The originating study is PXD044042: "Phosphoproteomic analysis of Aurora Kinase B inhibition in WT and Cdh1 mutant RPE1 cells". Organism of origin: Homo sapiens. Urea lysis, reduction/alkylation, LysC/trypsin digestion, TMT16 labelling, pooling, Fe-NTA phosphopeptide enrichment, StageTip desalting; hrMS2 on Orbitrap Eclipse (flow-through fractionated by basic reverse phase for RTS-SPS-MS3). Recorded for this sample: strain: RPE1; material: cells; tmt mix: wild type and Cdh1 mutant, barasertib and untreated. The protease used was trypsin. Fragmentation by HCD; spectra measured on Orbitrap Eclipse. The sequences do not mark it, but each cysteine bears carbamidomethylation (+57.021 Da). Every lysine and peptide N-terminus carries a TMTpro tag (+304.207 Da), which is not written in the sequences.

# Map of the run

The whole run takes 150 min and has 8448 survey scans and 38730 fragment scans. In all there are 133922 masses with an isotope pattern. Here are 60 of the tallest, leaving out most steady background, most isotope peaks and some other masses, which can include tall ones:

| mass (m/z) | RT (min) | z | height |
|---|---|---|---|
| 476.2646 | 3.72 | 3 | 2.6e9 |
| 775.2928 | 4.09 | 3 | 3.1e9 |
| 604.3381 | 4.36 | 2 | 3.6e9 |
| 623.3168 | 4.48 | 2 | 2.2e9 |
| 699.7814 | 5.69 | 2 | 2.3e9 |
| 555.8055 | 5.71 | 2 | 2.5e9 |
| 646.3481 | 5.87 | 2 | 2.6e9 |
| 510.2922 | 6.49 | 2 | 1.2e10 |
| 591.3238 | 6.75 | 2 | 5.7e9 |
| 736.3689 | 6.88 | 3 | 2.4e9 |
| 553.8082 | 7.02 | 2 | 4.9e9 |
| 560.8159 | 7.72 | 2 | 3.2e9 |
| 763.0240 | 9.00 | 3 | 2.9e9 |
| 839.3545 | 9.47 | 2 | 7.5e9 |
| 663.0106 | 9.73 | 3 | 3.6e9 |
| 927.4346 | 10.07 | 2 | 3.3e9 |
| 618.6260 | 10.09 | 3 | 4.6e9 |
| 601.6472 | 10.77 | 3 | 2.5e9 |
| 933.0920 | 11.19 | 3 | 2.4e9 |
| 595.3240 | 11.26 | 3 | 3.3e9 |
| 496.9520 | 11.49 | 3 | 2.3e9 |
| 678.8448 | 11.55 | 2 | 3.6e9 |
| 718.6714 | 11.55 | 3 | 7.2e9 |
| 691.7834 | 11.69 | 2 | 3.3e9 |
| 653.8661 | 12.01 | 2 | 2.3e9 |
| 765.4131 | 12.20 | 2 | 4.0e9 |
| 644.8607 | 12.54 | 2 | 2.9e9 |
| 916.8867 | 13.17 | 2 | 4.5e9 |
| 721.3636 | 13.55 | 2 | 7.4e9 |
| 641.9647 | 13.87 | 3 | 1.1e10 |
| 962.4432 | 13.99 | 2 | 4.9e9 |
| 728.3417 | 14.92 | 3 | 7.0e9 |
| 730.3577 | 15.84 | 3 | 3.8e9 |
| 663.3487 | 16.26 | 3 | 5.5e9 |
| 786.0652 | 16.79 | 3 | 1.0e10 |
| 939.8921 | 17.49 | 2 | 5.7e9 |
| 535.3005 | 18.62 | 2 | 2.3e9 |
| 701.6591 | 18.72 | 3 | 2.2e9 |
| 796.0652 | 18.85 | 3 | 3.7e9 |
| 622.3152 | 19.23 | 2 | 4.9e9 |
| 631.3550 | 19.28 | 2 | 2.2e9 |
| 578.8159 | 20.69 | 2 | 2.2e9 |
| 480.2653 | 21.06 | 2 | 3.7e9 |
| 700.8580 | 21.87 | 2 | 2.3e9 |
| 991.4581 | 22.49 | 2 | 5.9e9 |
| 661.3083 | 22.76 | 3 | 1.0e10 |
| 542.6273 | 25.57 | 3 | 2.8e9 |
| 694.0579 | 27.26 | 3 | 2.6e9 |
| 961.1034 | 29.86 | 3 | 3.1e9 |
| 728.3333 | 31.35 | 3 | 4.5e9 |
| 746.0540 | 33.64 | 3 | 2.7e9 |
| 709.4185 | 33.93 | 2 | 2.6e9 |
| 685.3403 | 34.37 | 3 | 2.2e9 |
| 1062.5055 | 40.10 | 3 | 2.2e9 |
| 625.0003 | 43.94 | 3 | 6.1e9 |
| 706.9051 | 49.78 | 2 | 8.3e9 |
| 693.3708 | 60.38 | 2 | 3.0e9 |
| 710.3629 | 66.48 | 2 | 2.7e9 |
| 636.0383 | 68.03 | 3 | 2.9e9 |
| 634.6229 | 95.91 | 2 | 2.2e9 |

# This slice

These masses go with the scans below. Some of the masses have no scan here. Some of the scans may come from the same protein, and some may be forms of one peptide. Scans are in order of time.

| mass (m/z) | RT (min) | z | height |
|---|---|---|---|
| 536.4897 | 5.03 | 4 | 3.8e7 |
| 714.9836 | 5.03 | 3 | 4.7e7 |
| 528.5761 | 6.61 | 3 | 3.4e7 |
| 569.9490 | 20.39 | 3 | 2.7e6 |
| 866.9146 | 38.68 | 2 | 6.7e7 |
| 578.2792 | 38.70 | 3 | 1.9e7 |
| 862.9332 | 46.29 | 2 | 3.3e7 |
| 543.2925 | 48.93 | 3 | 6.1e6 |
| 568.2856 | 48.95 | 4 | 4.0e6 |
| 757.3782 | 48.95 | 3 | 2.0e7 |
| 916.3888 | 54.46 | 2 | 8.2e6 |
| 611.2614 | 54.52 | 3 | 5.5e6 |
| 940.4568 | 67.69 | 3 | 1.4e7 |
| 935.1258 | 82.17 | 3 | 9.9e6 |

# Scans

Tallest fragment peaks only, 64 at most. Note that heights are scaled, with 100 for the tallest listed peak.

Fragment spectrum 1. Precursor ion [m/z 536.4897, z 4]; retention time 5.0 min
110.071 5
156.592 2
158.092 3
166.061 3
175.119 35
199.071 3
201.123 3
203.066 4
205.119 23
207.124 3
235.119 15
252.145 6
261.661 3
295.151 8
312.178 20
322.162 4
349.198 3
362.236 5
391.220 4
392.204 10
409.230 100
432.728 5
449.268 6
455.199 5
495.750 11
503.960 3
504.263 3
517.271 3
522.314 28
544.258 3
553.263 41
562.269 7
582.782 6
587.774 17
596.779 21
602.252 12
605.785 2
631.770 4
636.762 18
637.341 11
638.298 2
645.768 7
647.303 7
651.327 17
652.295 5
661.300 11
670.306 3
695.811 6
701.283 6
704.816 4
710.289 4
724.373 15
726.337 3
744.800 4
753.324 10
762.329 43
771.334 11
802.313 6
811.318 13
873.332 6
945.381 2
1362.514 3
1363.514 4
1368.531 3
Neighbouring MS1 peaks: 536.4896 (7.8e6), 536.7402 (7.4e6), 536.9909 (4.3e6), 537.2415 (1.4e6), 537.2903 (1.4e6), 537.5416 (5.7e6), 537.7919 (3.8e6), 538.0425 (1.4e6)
Identified fragments: 175.119 (y_1+ +R), 312.178 (y_2+ +H), 156.592 (y_2++), 409.230 (y_3+ +P), 205.119 (y_3++), 522.314 (y_4+ +L), 261.661 (y_4++), 637.341 (y_5+ +D), 724.373 (y_6+ +S), 362.236 (b_1+ +G), 449.268 (b_2+ +S), 651.327 (b_4+ +SD), 432.728 (b_6++ +GR), 602.252 (b_9++ +GS[+79.9663]D), 645.768 (b_10++ +S), 710.289 (b_11++ +E), 811.318 (b_13++ +SD), 158.092 (y_1-NH3+), 295.151 (y_2-NH3+), 391.220 (y_3-H2O+), 392.204 (y_3-NH3+), 495.750 (b_8-H3PO4++), 553.263 (b_9-H3PO4++), 596.779 (b_10-H3PO4++), 636.762 (b_10-H2O++), 661.300 (b_11-H3PO4++), 701.283 (b_11-H2O++), 704.816 (b_12-H3PO4++), 744.800 (b_12-H2O++), 762.329 (b_13-H3PO4++), 802.313 (b_13-H2O++), 203.066 (internal SD), 207.124 (internal PH-CO), 235.119 (internal PH), 110.071 (imm. H)
First choice: GSSDGRGS[+79.9663]DSESDLPHR
Probability: 95%
Not ruled out: n/a
From: LIM and calponin homology domains-containing protein 1 (LIMCH1, Q9UPQ0)

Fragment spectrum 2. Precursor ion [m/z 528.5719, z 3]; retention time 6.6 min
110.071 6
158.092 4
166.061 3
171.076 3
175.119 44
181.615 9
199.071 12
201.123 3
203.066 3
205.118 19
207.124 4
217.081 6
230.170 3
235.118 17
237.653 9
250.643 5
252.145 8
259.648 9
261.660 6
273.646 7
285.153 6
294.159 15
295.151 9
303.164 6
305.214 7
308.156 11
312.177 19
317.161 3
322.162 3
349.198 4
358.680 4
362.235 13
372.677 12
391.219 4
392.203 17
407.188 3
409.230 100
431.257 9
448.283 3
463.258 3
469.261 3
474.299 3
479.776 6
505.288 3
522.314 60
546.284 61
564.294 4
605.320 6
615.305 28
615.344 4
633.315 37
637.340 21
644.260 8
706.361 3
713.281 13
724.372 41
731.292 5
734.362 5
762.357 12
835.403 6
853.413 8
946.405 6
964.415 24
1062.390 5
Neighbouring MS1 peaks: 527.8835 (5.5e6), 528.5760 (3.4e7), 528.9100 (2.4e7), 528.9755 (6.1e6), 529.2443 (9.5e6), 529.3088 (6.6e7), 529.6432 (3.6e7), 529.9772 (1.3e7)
Compared with scan 1, this peptide measures about 559.24 Da lighter. Recurring here: that scan's y_1+, y_2+, y_3+, y_3++, y_4+, y_4++, y_5+ and y_6+.
Identified fragments: 175.119 (y_1+ +R), 312.177 (y_2+ +H), 409.230 (y_3+ +P), 205.118 (y_3++), 522.314 (y_4+ +L), 261.660 (y_4++), 637.340 (y_5+ +D), 724.372 (y_6+ +S), 853.413 (y_7+ +E), 362.235 (b_1+ +G), 644.260 (b_3+ +S[+79.9663]D), 731.292 (b_4+ +S), 1062.390 (b_7+ +ESD), 158.092 (y_1-NH3+), 295.151 (y_2-NH3+), 391.219 (y_3-H2O+), 392.203 (y_3-NH3+), 505.288 (y_4-NH3+), 706.361 (y_6-H2O+), 835.403 (y_7-H2O+), 431.257 (b_2-H3PO4+), 546.284 (b_3-H3PO4+), 633.315 (b_4-H3PO4+), 713.281 (b_4-H2O+), 762.357 (b_5-H3PO4+), 964.415 (b_7-H3PO4+), 199.071 (internal SE-H2O), 203.066 (internal DS), 207.124 (internal PH-CO), 217.081 (internal SE), 235.118 (internal PH), 110.071 (imm. H), 305.214 (intact tag)
First choice: GS[+79.9663]DSESDLPHR
Probability: 99%
Not ruled out: n/a
From: LIM and calponin homology domains-containing protein 1 (LIMCH1, Q9UPQ0)

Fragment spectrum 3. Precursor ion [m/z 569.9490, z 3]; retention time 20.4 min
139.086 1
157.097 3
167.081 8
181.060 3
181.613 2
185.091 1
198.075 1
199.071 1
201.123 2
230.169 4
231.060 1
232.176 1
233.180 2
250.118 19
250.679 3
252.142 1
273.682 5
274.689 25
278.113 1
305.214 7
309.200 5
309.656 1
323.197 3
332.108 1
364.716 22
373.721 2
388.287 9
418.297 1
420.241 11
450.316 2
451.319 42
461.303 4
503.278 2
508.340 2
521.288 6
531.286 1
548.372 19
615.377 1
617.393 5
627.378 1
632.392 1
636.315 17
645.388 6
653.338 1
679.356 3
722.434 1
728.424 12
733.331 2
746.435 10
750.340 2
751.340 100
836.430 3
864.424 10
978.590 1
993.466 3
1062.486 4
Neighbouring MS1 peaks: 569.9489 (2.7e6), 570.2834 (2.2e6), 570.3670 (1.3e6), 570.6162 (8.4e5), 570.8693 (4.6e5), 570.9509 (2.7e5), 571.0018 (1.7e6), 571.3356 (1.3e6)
Identified fragments: 451.319 (y_1+ +K), 548.372 (y_2+ +P), 274.689 (y_2++), 420.241 (b_1+ +D), 521.288 (b_2+ +T), 636.315 (b_3+ +D), 751.340 (b_4+ +D), 864.424 (b_5+ +I), 993.466 (b_6+ +E), 617.393 (y_3-H3PO4+), 309.200 (y_3-H3PO4++), 746.435 (y_4-H3PO4+), 373.721 (y_4-H3PO4++), 503.278 (b_2-H2O+), 733.331 (b_4-H2O+), 1062.486 (b_7-H3PO4+), 836.430 (a_5+), 231.060 (internal DD), 332.108 (internal TDD), 305.214 (intact tag)
First choice: DTDDIES[+79.9663]PK
Probability: 99%
Not ruled out: n/a
From: LIM and calponin homology domains-containing protein 1 (LIMCH1, Q9UPQ0)

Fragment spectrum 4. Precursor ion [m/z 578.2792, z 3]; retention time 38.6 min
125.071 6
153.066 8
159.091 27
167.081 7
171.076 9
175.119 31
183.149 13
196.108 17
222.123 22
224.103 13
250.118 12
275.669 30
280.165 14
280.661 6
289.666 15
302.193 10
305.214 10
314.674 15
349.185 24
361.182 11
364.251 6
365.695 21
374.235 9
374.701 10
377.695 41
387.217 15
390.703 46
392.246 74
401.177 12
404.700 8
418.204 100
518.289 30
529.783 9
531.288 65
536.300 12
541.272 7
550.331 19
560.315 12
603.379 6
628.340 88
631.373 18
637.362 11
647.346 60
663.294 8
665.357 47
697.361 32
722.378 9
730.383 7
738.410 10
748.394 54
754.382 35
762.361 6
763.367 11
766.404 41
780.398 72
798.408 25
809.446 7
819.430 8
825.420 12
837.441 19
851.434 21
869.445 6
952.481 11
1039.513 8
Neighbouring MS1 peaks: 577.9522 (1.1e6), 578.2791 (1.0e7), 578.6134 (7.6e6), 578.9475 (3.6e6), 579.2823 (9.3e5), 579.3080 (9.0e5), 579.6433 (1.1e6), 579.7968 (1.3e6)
Identified fragments: 175.119 (y_1+ +R), 361.182 (y_3+ +GE), 418.204 (y_4+ +G), 531.288 (y_5+ +L), 628.340 (y_6+ +P), 314.674 (y_6++), 392.246 (b_1+ +S), 665.357 (b_3+ +WS), 766.404 (b_4+ +T), 837.441 (b_5+ +A), 401.177 (y_4-NH3+), 697.361 (y_7-H3PO4+), 349.185 (y_7-H3PO4++), 798.408 (y_8-H3PO4+), 869.445 (y_9-H3PO4+), 560.315 (b_2-H2O+), 647.346 (b_3-H2O+), 748.394 (b_4-H2O+), 819.430 (b_5-H2O+), 364.251 (a_1+), 550.331 (a_2+), 637.362 (a_3+), 738.410 (a_4+), 809.446 (a_5+), 159.091 (imm. W), 305.214 (intact tag)
First choice: SWSTATS[+79.9663]PLGGER
Probability: 99%
Not ruled out: n/a
From: LIM and calponin homology domains-containing protein 1 (LIMCH1, Q9UPQ0)

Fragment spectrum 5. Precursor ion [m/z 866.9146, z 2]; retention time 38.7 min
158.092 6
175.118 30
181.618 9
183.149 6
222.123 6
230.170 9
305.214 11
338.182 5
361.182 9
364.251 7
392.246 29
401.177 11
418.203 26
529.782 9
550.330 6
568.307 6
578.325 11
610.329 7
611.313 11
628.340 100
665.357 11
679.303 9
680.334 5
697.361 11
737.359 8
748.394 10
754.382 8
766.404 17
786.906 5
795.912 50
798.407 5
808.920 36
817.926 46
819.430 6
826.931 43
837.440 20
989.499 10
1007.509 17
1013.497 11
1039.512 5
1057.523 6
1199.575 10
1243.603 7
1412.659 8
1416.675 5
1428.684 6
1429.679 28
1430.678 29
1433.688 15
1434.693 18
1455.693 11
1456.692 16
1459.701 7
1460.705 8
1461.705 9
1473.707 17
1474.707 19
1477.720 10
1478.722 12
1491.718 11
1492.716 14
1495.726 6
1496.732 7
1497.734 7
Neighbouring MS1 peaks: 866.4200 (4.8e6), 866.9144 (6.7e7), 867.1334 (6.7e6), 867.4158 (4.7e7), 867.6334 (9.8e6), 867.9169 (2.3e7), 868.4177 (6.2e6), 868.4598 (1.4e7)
The same neutral mass as scan 4, at another charge and at about the same time. The peaks in common include that scan's b_1+, b_3+, b_4+, b_5+, y_1+, y_3+, y_4+ and y_6+.
Identified fragments: 175.118 (y_1+ +R), 361.182 (y_3+ +GE), 418.203 (y_4+ +G), 628.340 (y_6+ +PL), 392.246 (b_1+ +S), 578.325 (b_2+ +W), 665.357 (b_3+ +S), 766.404 (b_4+ +T), 837.440 (b_5+ +A), 158.092 (y_1-NH3+), 401.177 (y_4-NH3+), 610.329 (y_6-H2O+), 611.313 (y_6-NH3+), 697.361 (y_7-H3PO4+), 798.407 (y_8-H3PO4+), 1057.523 (y_11-H3PO4+), 1243.603 (y_12-H3PO4+), 748.394 (b_4-H2O+), 819.430 (b_5-H2O+), 1007.509 (b_7-H3PO4+), 364.251 (a_1+), 550.330 (a_2+), 817.926 (parent-H3PO4++), 305.214 (intact tag)
First choice: SWSTATS[+79.9663]PLGGER
Probability: 98%
Not ruled out: n/a
From: LIM and calponin homology domains-containing protein 1 (LIMCH1, Q9UPQ0)

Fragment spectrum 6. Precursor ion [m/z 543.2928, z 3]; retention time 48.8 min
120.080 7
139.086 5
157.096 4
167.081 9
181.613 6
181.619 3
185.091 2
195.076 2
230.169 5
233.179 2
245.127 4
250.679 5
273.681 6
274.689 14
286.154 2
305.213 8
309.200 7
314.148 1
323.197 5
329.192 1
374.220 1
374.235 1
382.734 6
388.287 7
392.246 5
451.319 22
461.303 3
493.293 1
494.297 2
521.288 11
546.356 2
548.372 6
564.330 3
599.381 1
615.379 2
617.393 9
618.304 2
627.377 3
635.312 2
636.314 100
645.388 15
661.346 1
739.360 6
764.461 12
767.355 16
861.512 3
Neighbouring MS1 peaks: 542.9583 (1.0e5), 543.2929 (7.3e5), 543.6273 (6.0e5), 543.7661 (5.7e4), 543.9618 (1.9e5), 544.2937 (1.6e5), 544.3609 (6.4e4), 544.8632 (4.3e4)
Relative to scan 3, this peptide measures about 79.97 Da lighter. The peaks in common include scan 3's b_2+, b_3+, y_1+, y_2+ and y_2++.
Identified fragments: 451.319 (y_1+ +K), 548.372 (y_2+ +P), 274.689 (y_2++), 521.288 (b_2+ +DT), 636.314 (b_3+ +D), 617.393 (y_3-H2O+), 309.200 (y_3-H2O++), 618.304 (b_3-H2O+), 392.246 (a_1+), 493.293 (a_2+), 157.096 (internal SP-CO), 167.081 (internal SP-H2O), 185.091 (internal SP), 305.213 (intact tag)
First choice: DTDDIESPK
Probability: 90%
Not ruled out: n/a
From: LIM and calponin homology domains-containing protein 1 (LIMCH1, Q9UPQ0)

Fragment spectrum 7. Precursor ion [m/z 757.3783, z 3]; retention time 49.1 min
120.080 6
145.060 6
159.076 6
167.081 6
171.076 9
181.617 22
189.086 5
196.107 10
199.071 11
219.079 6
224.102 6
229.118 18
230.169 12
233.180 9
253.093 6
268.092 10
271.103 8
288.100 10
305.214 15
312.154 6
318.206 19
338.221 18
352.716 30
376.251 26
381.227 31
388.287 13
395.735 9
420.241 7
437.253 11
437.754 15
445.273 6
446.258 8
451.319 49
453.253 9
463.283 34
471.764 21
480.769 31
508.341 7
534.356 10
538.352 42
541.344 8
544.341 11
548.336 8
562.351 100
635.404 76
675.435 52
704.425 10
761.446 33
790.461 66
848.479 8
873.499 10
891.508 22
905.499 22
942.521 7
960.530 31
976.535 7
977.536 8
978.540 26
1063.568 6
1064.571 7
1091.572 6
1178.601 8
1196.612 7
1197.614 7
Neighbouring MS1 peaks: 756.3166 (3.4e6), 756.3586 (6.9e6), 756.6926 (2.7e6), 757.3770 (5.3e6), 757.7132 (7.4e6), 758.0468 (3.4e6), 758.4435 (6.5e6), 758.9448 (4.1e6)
Identified fragments: 451.319 (y_1+ +K), 538.352 (y_2+ +S), 635.404 (y_3+ +P), 318.206 (y_3++), 376.251 (b_1+ +A), 463.283 (b_2+ +S), 562.351 (b_3+ +V), 675.435 (b_4+ +L), 790.461 (b_5+ +D), 891.508 (b_6+ +T), 978.540 (b_7+ +S), 1196.612 (b_9+ +MS), 704.425 (y_4-H3PO4+), 352.716 (y_4-H3PO4++), 761.446 (y_5-H3PO4+), 381.227 (y_5-H3PO4++), 848.479 (y_6-H3PO4+), 905.499 (y_7-H3PO4+), 453.253 (y_7-H3PO4++), 976.535 (y_8-H3PO4+), 1063.568 (y_9-H3PO4+), 445.273 (b_2-H2O+), 544.341 (b_3-H2O+), 873.499 (b_6-H2O+), 960.530 (b_7-H2O+), 1091.572 (b_8-H2O+), 1178.601 (b_9-H2O+), 534.356 (a_3+), 145.060 (internal GS), 159.076 (internal SA), 171.076 (internal TS-H2O), 189.086 (internal TS), 219.079 (internal SM), 229.118 (internal LD), 305.214 (intact tag), 977.536 (y_8-H3PO4+ isotope), 1064.571 (y_9-H3PO4+ isotope), 1197.614 (b_9+ isotope)
First choice: ASVLDTSMSAGSGS[+79.9663]PSK
Probability: 99%
Not ruled out: n/a
From: LIM and calponin homology domains-containing protein 1 (LIMCH1, Q9UPQ0)

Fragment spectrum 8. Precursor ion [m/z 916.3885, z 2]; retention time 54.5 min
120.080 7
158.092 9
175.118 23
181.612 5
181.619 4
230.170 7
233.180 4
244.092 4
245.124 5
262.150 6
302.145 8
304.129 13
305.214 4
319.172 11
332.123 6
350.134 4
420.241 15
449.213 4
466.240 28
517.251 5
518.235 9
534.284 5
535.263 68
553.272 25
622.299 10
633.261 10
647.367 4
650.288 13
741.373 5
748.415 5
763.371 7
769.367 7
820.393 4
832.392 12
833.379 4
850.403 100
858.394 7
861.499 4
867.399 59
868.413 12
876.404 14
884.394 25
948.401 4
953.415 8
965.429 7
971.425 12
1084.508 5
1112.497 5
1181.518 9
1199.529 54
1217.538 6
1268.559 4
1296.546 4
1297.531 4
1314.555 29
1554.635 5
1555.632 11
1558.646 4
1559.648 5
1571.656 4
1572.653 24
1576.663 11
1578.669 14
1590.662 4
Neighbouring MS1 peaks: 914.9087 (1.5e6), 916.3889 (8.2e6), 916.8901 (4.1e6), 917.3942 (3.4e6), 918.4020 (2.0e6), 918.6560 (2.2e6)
Identified fragments: 175.118 (y_1+ +R), 262.150 (y_2+ +S), 319.172 (y_3+ +G), 466.240 (y_4+ +F), 553.272 (y_5+ +S), 420.241 (b_1+ +D), 535.263 (b_2+ +D), 622.299 (b_3+ +S), 769.367 (b_4+ +F), 884.394 (b_5+ +D), 158.092 (y_1-NH3+), 245.124 (y_2-NH3+), 302.145 (y_3-NH3+), 449.213 (y_4-NH3+), 650.288 (y_6-H2O+), 763.371 (y_7-H2O+), 850.403 (y_8-H3PO4+), 965.429 (y_9-H3PO4+), 1112.497 (y_10-H3PO4+), 1199.529 (y_11-H3PO4+), 1314.555 (y_12-H3PO4+), 953.415 (b_6-H3PO4+), 1181.518 (b_8-H3PO4+), 1268.559 (b_9-H3PO4+), 741.373 (a_4+), 867.399 (parent-H3PO4++), 332.123 (internal DSF-H2O), 350.134 (internal DSF), 120.080 (imm. F), 305.214 (intact tag)
First choice: DDSFDS[+79.9663]LDSFGSR
Probability: 50%
Not ruled out: DDSFDSLDS[+79.9663]FGSR [50%]
The fragments leave the site open.
From: LIM and calponin homology domains-containing protein 1 (LIMCH1, Q9UPQ0)

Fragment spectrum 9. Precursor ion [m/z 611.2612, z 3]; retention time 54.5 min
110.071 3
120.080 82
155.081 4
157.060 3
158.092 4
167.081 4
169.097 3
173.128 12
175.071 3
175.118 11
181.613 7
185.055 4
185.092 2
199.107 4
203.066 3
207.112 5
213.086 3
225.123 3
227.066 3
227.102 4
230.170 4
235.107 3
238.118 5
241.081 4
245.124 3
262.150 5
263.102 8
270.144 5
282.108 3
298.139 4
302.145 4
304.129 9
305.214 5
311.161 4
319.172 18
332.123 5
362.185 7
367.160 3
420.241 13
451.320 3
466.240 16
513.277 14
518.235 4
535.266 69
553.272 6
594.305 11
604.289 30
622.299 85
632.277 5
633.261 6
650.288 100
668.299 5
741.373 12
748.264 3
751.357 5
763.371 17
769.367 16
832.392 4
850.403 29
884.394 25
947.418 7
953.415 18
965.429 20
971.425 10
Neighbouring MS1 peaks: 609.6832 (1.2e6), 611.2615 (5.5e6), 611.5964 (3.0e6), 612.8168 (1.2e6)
Identified fragments: 175.118 (y_1+ +R), 262.150 (y_2+ +S), 319.172 (y_3+ +G), 466.240 (y_4+ +F), 748.264 (y_6+ +DS[+79.9663]), 420.241 (b_1+ +D), 535.266 (b_2+ +D), 622.299 (b_3+ +S), 769.367 (b_4+ +F), 884.394 (b_5+ +D), 971.425 (b_6+ +S), 158.092 (y_1-NH3+), 245.124 (y_2-NH3+), 302.145 (y_3-NH3+), 650.288 (y_6-H3PO4+), 763.371 (y_7-H3PO4+), 850.403 (y_8-H3PO4+), 965.429 (y_9-H3PO4+), 604.289 (b_3-H2O+), 751.357 (b_4-H2O+), 953.415 (b_6-H2O+), 594.305 (a_3+), 741.373 (a_4+), 175.071 (internal DS-CO), 185.055 (internal DS-H2O), 203.066 (internal DS), 207.112 (internal SF-CO), 235.107 (internal SF), 263.102 (internal FD), 120.080 (imm. F), 305.214 (intact tag)
First choice: DDSFDSLDS[+79.9663]FGSR
Probability: 95%
Not ruled out: DDSFDS[+79.9663]LDSFGSR [5%]
The fragments leave the site open.
From: LIM and calponin homology domains-containing protein 1 (LIMCH1, Q9UPQ0)

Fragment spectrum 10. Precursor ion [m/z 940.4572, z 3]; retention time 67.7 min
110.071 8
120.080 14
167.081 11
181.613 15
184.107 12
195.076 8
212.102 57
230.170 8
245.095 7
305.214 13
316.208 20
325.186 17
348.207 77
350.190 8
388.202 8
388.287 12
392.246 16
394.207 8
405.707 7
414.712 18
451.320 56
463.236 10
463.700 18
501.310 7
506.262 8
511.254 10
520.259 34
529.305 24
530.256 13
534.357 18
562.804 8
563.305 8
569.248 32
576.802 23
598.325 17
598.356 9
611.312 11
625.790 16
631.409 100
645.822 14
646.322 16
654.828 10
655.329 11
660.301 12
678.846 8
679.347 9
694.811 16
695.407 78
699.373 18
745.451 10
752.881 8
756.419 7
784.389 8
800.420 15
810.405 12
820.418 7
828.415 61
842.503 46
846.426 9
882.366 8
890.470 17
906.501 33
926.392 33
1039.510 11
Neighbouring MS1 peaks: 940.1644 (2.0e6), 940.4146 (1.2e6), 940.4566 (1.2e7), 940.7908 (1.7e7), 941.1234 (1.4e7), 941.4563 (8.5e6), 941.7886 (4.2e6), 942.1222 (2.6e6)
Identified fragments: 451.320 (y_1+ +K), 598.356 (y_2+ +M[+15.9949]), 695.407 (y_3+ +P), 348.207 (y_3++), 906.501 (y_5+ +PN), 392.246 (b_1+ +S), 529.305 (b_2+ +H), 926.392 (b_5+ +S[+79.9663]TE), 463.700 (b_5++), 569.248 (b_7++ +PN), 625.790 (b_8++ +L), 534.357 (y_2-CH4SO+), 631.409 (y_3-CH4SO+), 316.208 (y_3-CH4SO++), 745.451 (y_4-CH4SO+), 842.503 (y_5-CH4SO+), 598.325 (b_3-H3PO4+), 699.373 (b_4-H3PO4+), 350.190 (b_4-H3PO4++), 828.415 (b_5-H3PO4+), 414.712 (b_5-H3PO4++), 463.236 (b_6-H3PO4++), 1039.510 (b_7-H3PO4+), 520.259 (b_7-H3PO4++), 576.802 (b_8-H3PO4++), 660.301 (b_9-H2O++), 501.310 (a_2+), 184.107 (internal PN-CO), 212.102 (internal PN), 245.095 (internal PM[+15.9949]), 325.186 (internal PNL), 646.322 (internal PNLSSF), 110.071 (imm. H), 120.080 (imm. F), 305.214 (intact tag)
First choice: SHS[+79.9663]TEPNLSSFLNDPNPM[+15.9949]K
Probability: 90%
Not ruled out: SHST[+79.9663]EPNLSSFLNDPNPM[+15.9949]K [10%]
The fragments leave the site open.
From: LIM and calponin homology domains-containing protein 1 (LIMCH1, Q9UPQ0)

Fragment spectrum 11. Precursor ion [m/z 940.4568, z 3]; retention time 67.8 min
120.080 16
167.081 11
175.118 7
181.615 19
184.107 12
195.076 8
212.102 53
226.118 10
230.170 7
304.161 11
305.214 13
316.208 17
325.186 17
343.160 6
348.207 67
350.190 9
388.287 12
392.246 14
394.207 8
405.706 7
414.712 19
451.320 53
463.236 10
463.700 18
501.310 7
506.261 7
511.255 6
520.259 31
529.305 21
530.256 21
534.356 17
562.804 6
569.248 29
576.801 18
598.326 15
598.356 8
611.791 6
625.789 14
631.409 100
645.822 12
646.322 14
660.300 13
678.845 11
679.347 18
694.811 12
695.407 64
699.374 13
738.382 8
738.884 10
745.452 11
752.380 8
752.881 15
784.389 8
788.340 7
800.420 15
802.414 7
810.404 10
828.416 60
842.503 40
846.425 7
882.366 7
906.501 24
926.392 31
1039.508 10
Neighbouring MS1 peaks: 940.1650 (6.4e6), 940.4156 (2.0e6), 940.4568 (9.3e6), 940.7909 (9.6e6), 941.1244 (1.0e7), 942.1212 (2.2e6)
The same precursor as scan 10 and at about the same time. Shared peaks include that scan's b_5++, b_7++, b_8++, y_1+, y_2+, y_3+, y_3++ and y_5+.
Identified fragments: 451.320 (y_1+ +K), 598.356 (y_2+ +M[+15.9949]), 695.407 (y_3+ +P), 348.207 (y_3++), 906.501 (y_5+ +PN), 392.246 (b_1+ +S), 529.305 (b_2+ +H), 926.392 (b_5+ +S[+79.9663]TE), 463.700 (b_5++), 569.248 (b_7++ +PN), 625.789 (b_8++ +L), 534.356 (y_2-CH4SO+), 631.409 (y_3-CH4SO+), 316.208 (y_3-CH4SO++), 745.452 (y_4-CH4SO+), 842.503 (y_5-CH4SO+), 598.326 (b_3-H3PO4+), 699.374 (b_4-H3PO4+), 350.190 (b_4-H3PO4++), 828.416 (b_5-H3PO4+), 414.712 (b_5-H3PO4++), 463.236 (b_6-H3PO4++), 1039.508 (b_7-H3PO4+), 520.259 (b_7-H3PO4++), 576.801 (b_8-H3PO4++), 660.300 (b_9-H2O++), 501.310 (a_2+), 184.107 (internal PN-CO), 212.102 (internal PN), 325.186 (internal PNL), 343.160 (internal LND), 646.322 (internal PNLSSF), 120.080 (imm. F), 305.214 (intact tag)
First choice: SHS[+79.9663]TEPNLSSFLNDPNPM[+15.9949]K
Probability: 90%
Not ruled out: SHST[+79.9663]EPNLSSFLNDPNPM[+15.9949]K [10%]
The fragments leave the site open.
From: LIM and calponin homology domains-containing protein 1 (LIMCH1, Q9UPQ0)

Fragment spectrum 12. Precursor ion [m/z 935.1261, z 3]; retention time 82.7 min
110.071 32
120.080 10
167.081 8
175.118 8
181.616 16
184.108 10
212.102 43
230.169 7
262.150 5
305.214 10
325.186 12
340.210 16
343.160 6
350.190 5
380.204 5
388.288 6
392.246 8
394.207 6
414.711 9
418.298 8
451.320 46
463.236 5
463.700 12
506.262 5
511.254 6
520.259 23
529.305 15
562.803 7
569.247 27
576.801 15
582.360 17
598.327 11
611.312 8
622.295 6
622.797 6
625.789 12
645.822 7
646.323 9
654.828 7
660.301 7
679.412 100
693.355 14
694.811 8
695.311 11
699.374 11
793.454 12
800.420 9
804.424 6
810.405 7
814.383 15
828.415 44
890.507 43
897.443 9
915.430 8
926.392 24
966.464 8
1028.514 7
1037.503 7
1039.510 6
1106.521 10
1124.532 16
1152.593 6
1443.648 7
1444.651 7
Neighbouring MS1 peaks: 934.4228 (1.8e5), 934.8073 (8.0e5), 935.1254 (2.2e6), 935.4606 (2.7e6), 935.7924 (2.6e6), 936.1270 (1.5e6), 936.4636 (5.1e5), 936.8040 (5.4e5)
Against scan 11, the neutral mass is about 15.99 Da lighter. The peaks in common include that scan's b_1+, b_2+, b_5+, b_5++, b_7++, b_8++ and y_1+. Shifted by that mass, divided by the ion's charge: that scan's y_2+ to 582.360, y_3+ to 679.412, y_3++ to 340.210, y_5+ to 890.507.
Identified fragments: 451.320 (y_1+ +K), 582.360 (y_2+ +M), 679.412 (y_3+ +P), 340.210 (y_3++), 793.454 (y_4+ +N), 890.507 (y_5+ +P), 392.246 (b_1+ +S), 529.305 (b_2+ +H), 926.392 (b_5+ +S[+79.9663]TE), 463.700 (b_5++), 569.247 (b_7++ +PN), 625.789 (b_8++ +L), 598.327 (b_3-H3PO4+), 699.374 (b_4-H3PO4+), 350.190 (b_4-H3PO4++), 828.415 (b_5-H3PO4+), 414.711 (b_5-H3PO4++), 463.236 (b_6-H3PO4++), 1039.510 (b_7-H3PO4+), 520.259 (b_7-H3PO4++), 1152.593 (b_8-H3PO4+), 576.801 (b_8-H3PO4++), 660.301 (b_9-H2O++), 184.108 (internal PN-CO), 212.102 (internal PN), 325.186 (internal PNL), 343.160 (internal LND), 646.323 (internal PNLSSF), 110.071 (imm. H), 120.080 (imm. F), 305.214 (intact tag)
First choice: SHS[+79.9663]TEPNLSSFLNDPNPMK
Probability: 90%
Not ruled out: SHST[+79.9663]EPNLSSFLNDPNPMK [10%]
The fragments leave the site open.
From: LIM and calponin homology domains-containing protein 1 (LIMCH1, Q9UPQ0)

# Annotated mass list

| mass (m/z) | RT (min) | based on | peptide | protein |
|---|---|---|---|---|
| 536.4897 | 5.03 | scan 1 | GSSDGRGS[+79.9663]DSESDLPHR | LIMCH1 |
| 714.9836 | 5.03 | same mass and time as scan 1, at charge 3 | GSSDGRGS[+79.9663]DSESDLPHR | LIMCH1 |
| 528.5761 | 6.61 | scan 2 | GS[+79.9663]DSESDLPHR | LIMCH1 |
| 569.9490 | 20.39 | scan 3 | DTDDIES[+79.9663]PK | LIMCH1 |
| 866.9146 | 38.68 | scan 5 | SWSTATS[+79.9663]PLGGER | LIMCH1 |
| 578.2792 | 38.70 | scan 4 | SWSTATS[+79.9663]PLGGER | LIMCH1 |
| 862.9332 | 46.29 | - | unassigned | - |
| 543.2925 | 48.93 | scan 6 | DTDDIESPK | LIMCH1 |
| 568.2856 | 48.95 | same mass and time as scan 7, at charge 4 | ASVLDTSMSAGSGS[+79.9663]PSK | LIMCH1 |
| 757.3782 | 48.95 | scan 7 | ASVLDTSMSAGSGS[+79.9663]PSK | LIMCH1 |
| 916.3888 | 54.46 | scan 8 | DDSFDS[+79.9663]LDSFGSR (site uncertain) | LIMCH1 |
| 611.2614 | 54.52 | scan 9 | DDSFDSLDS[+79.9663]FGSR (site uncertain) | LIMCH1 |
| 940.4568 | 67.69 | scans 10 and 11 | SHS[+79.9663]TEPNLSSFLNDPNPM[+15.9949]K (site uncertain) | LIMCH1 |
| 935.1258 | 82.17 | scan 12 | SHS[+79.9663]TEPNLSSFLNDPNPMK (site uncertain) | LIMCH1 |

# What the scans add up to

- Scans 1, 2, 3, 4, 5, 6, 7, 8, 9, 10, 11 and 12: 7 peptides of LIM and calponin homology domains-containing protein 1 (LIMCH1, Q9UPQ0). These scans cover residues 163-171, 199-211, 224-240, 297-309, 469-487 and 510-526 of its 1083 residues.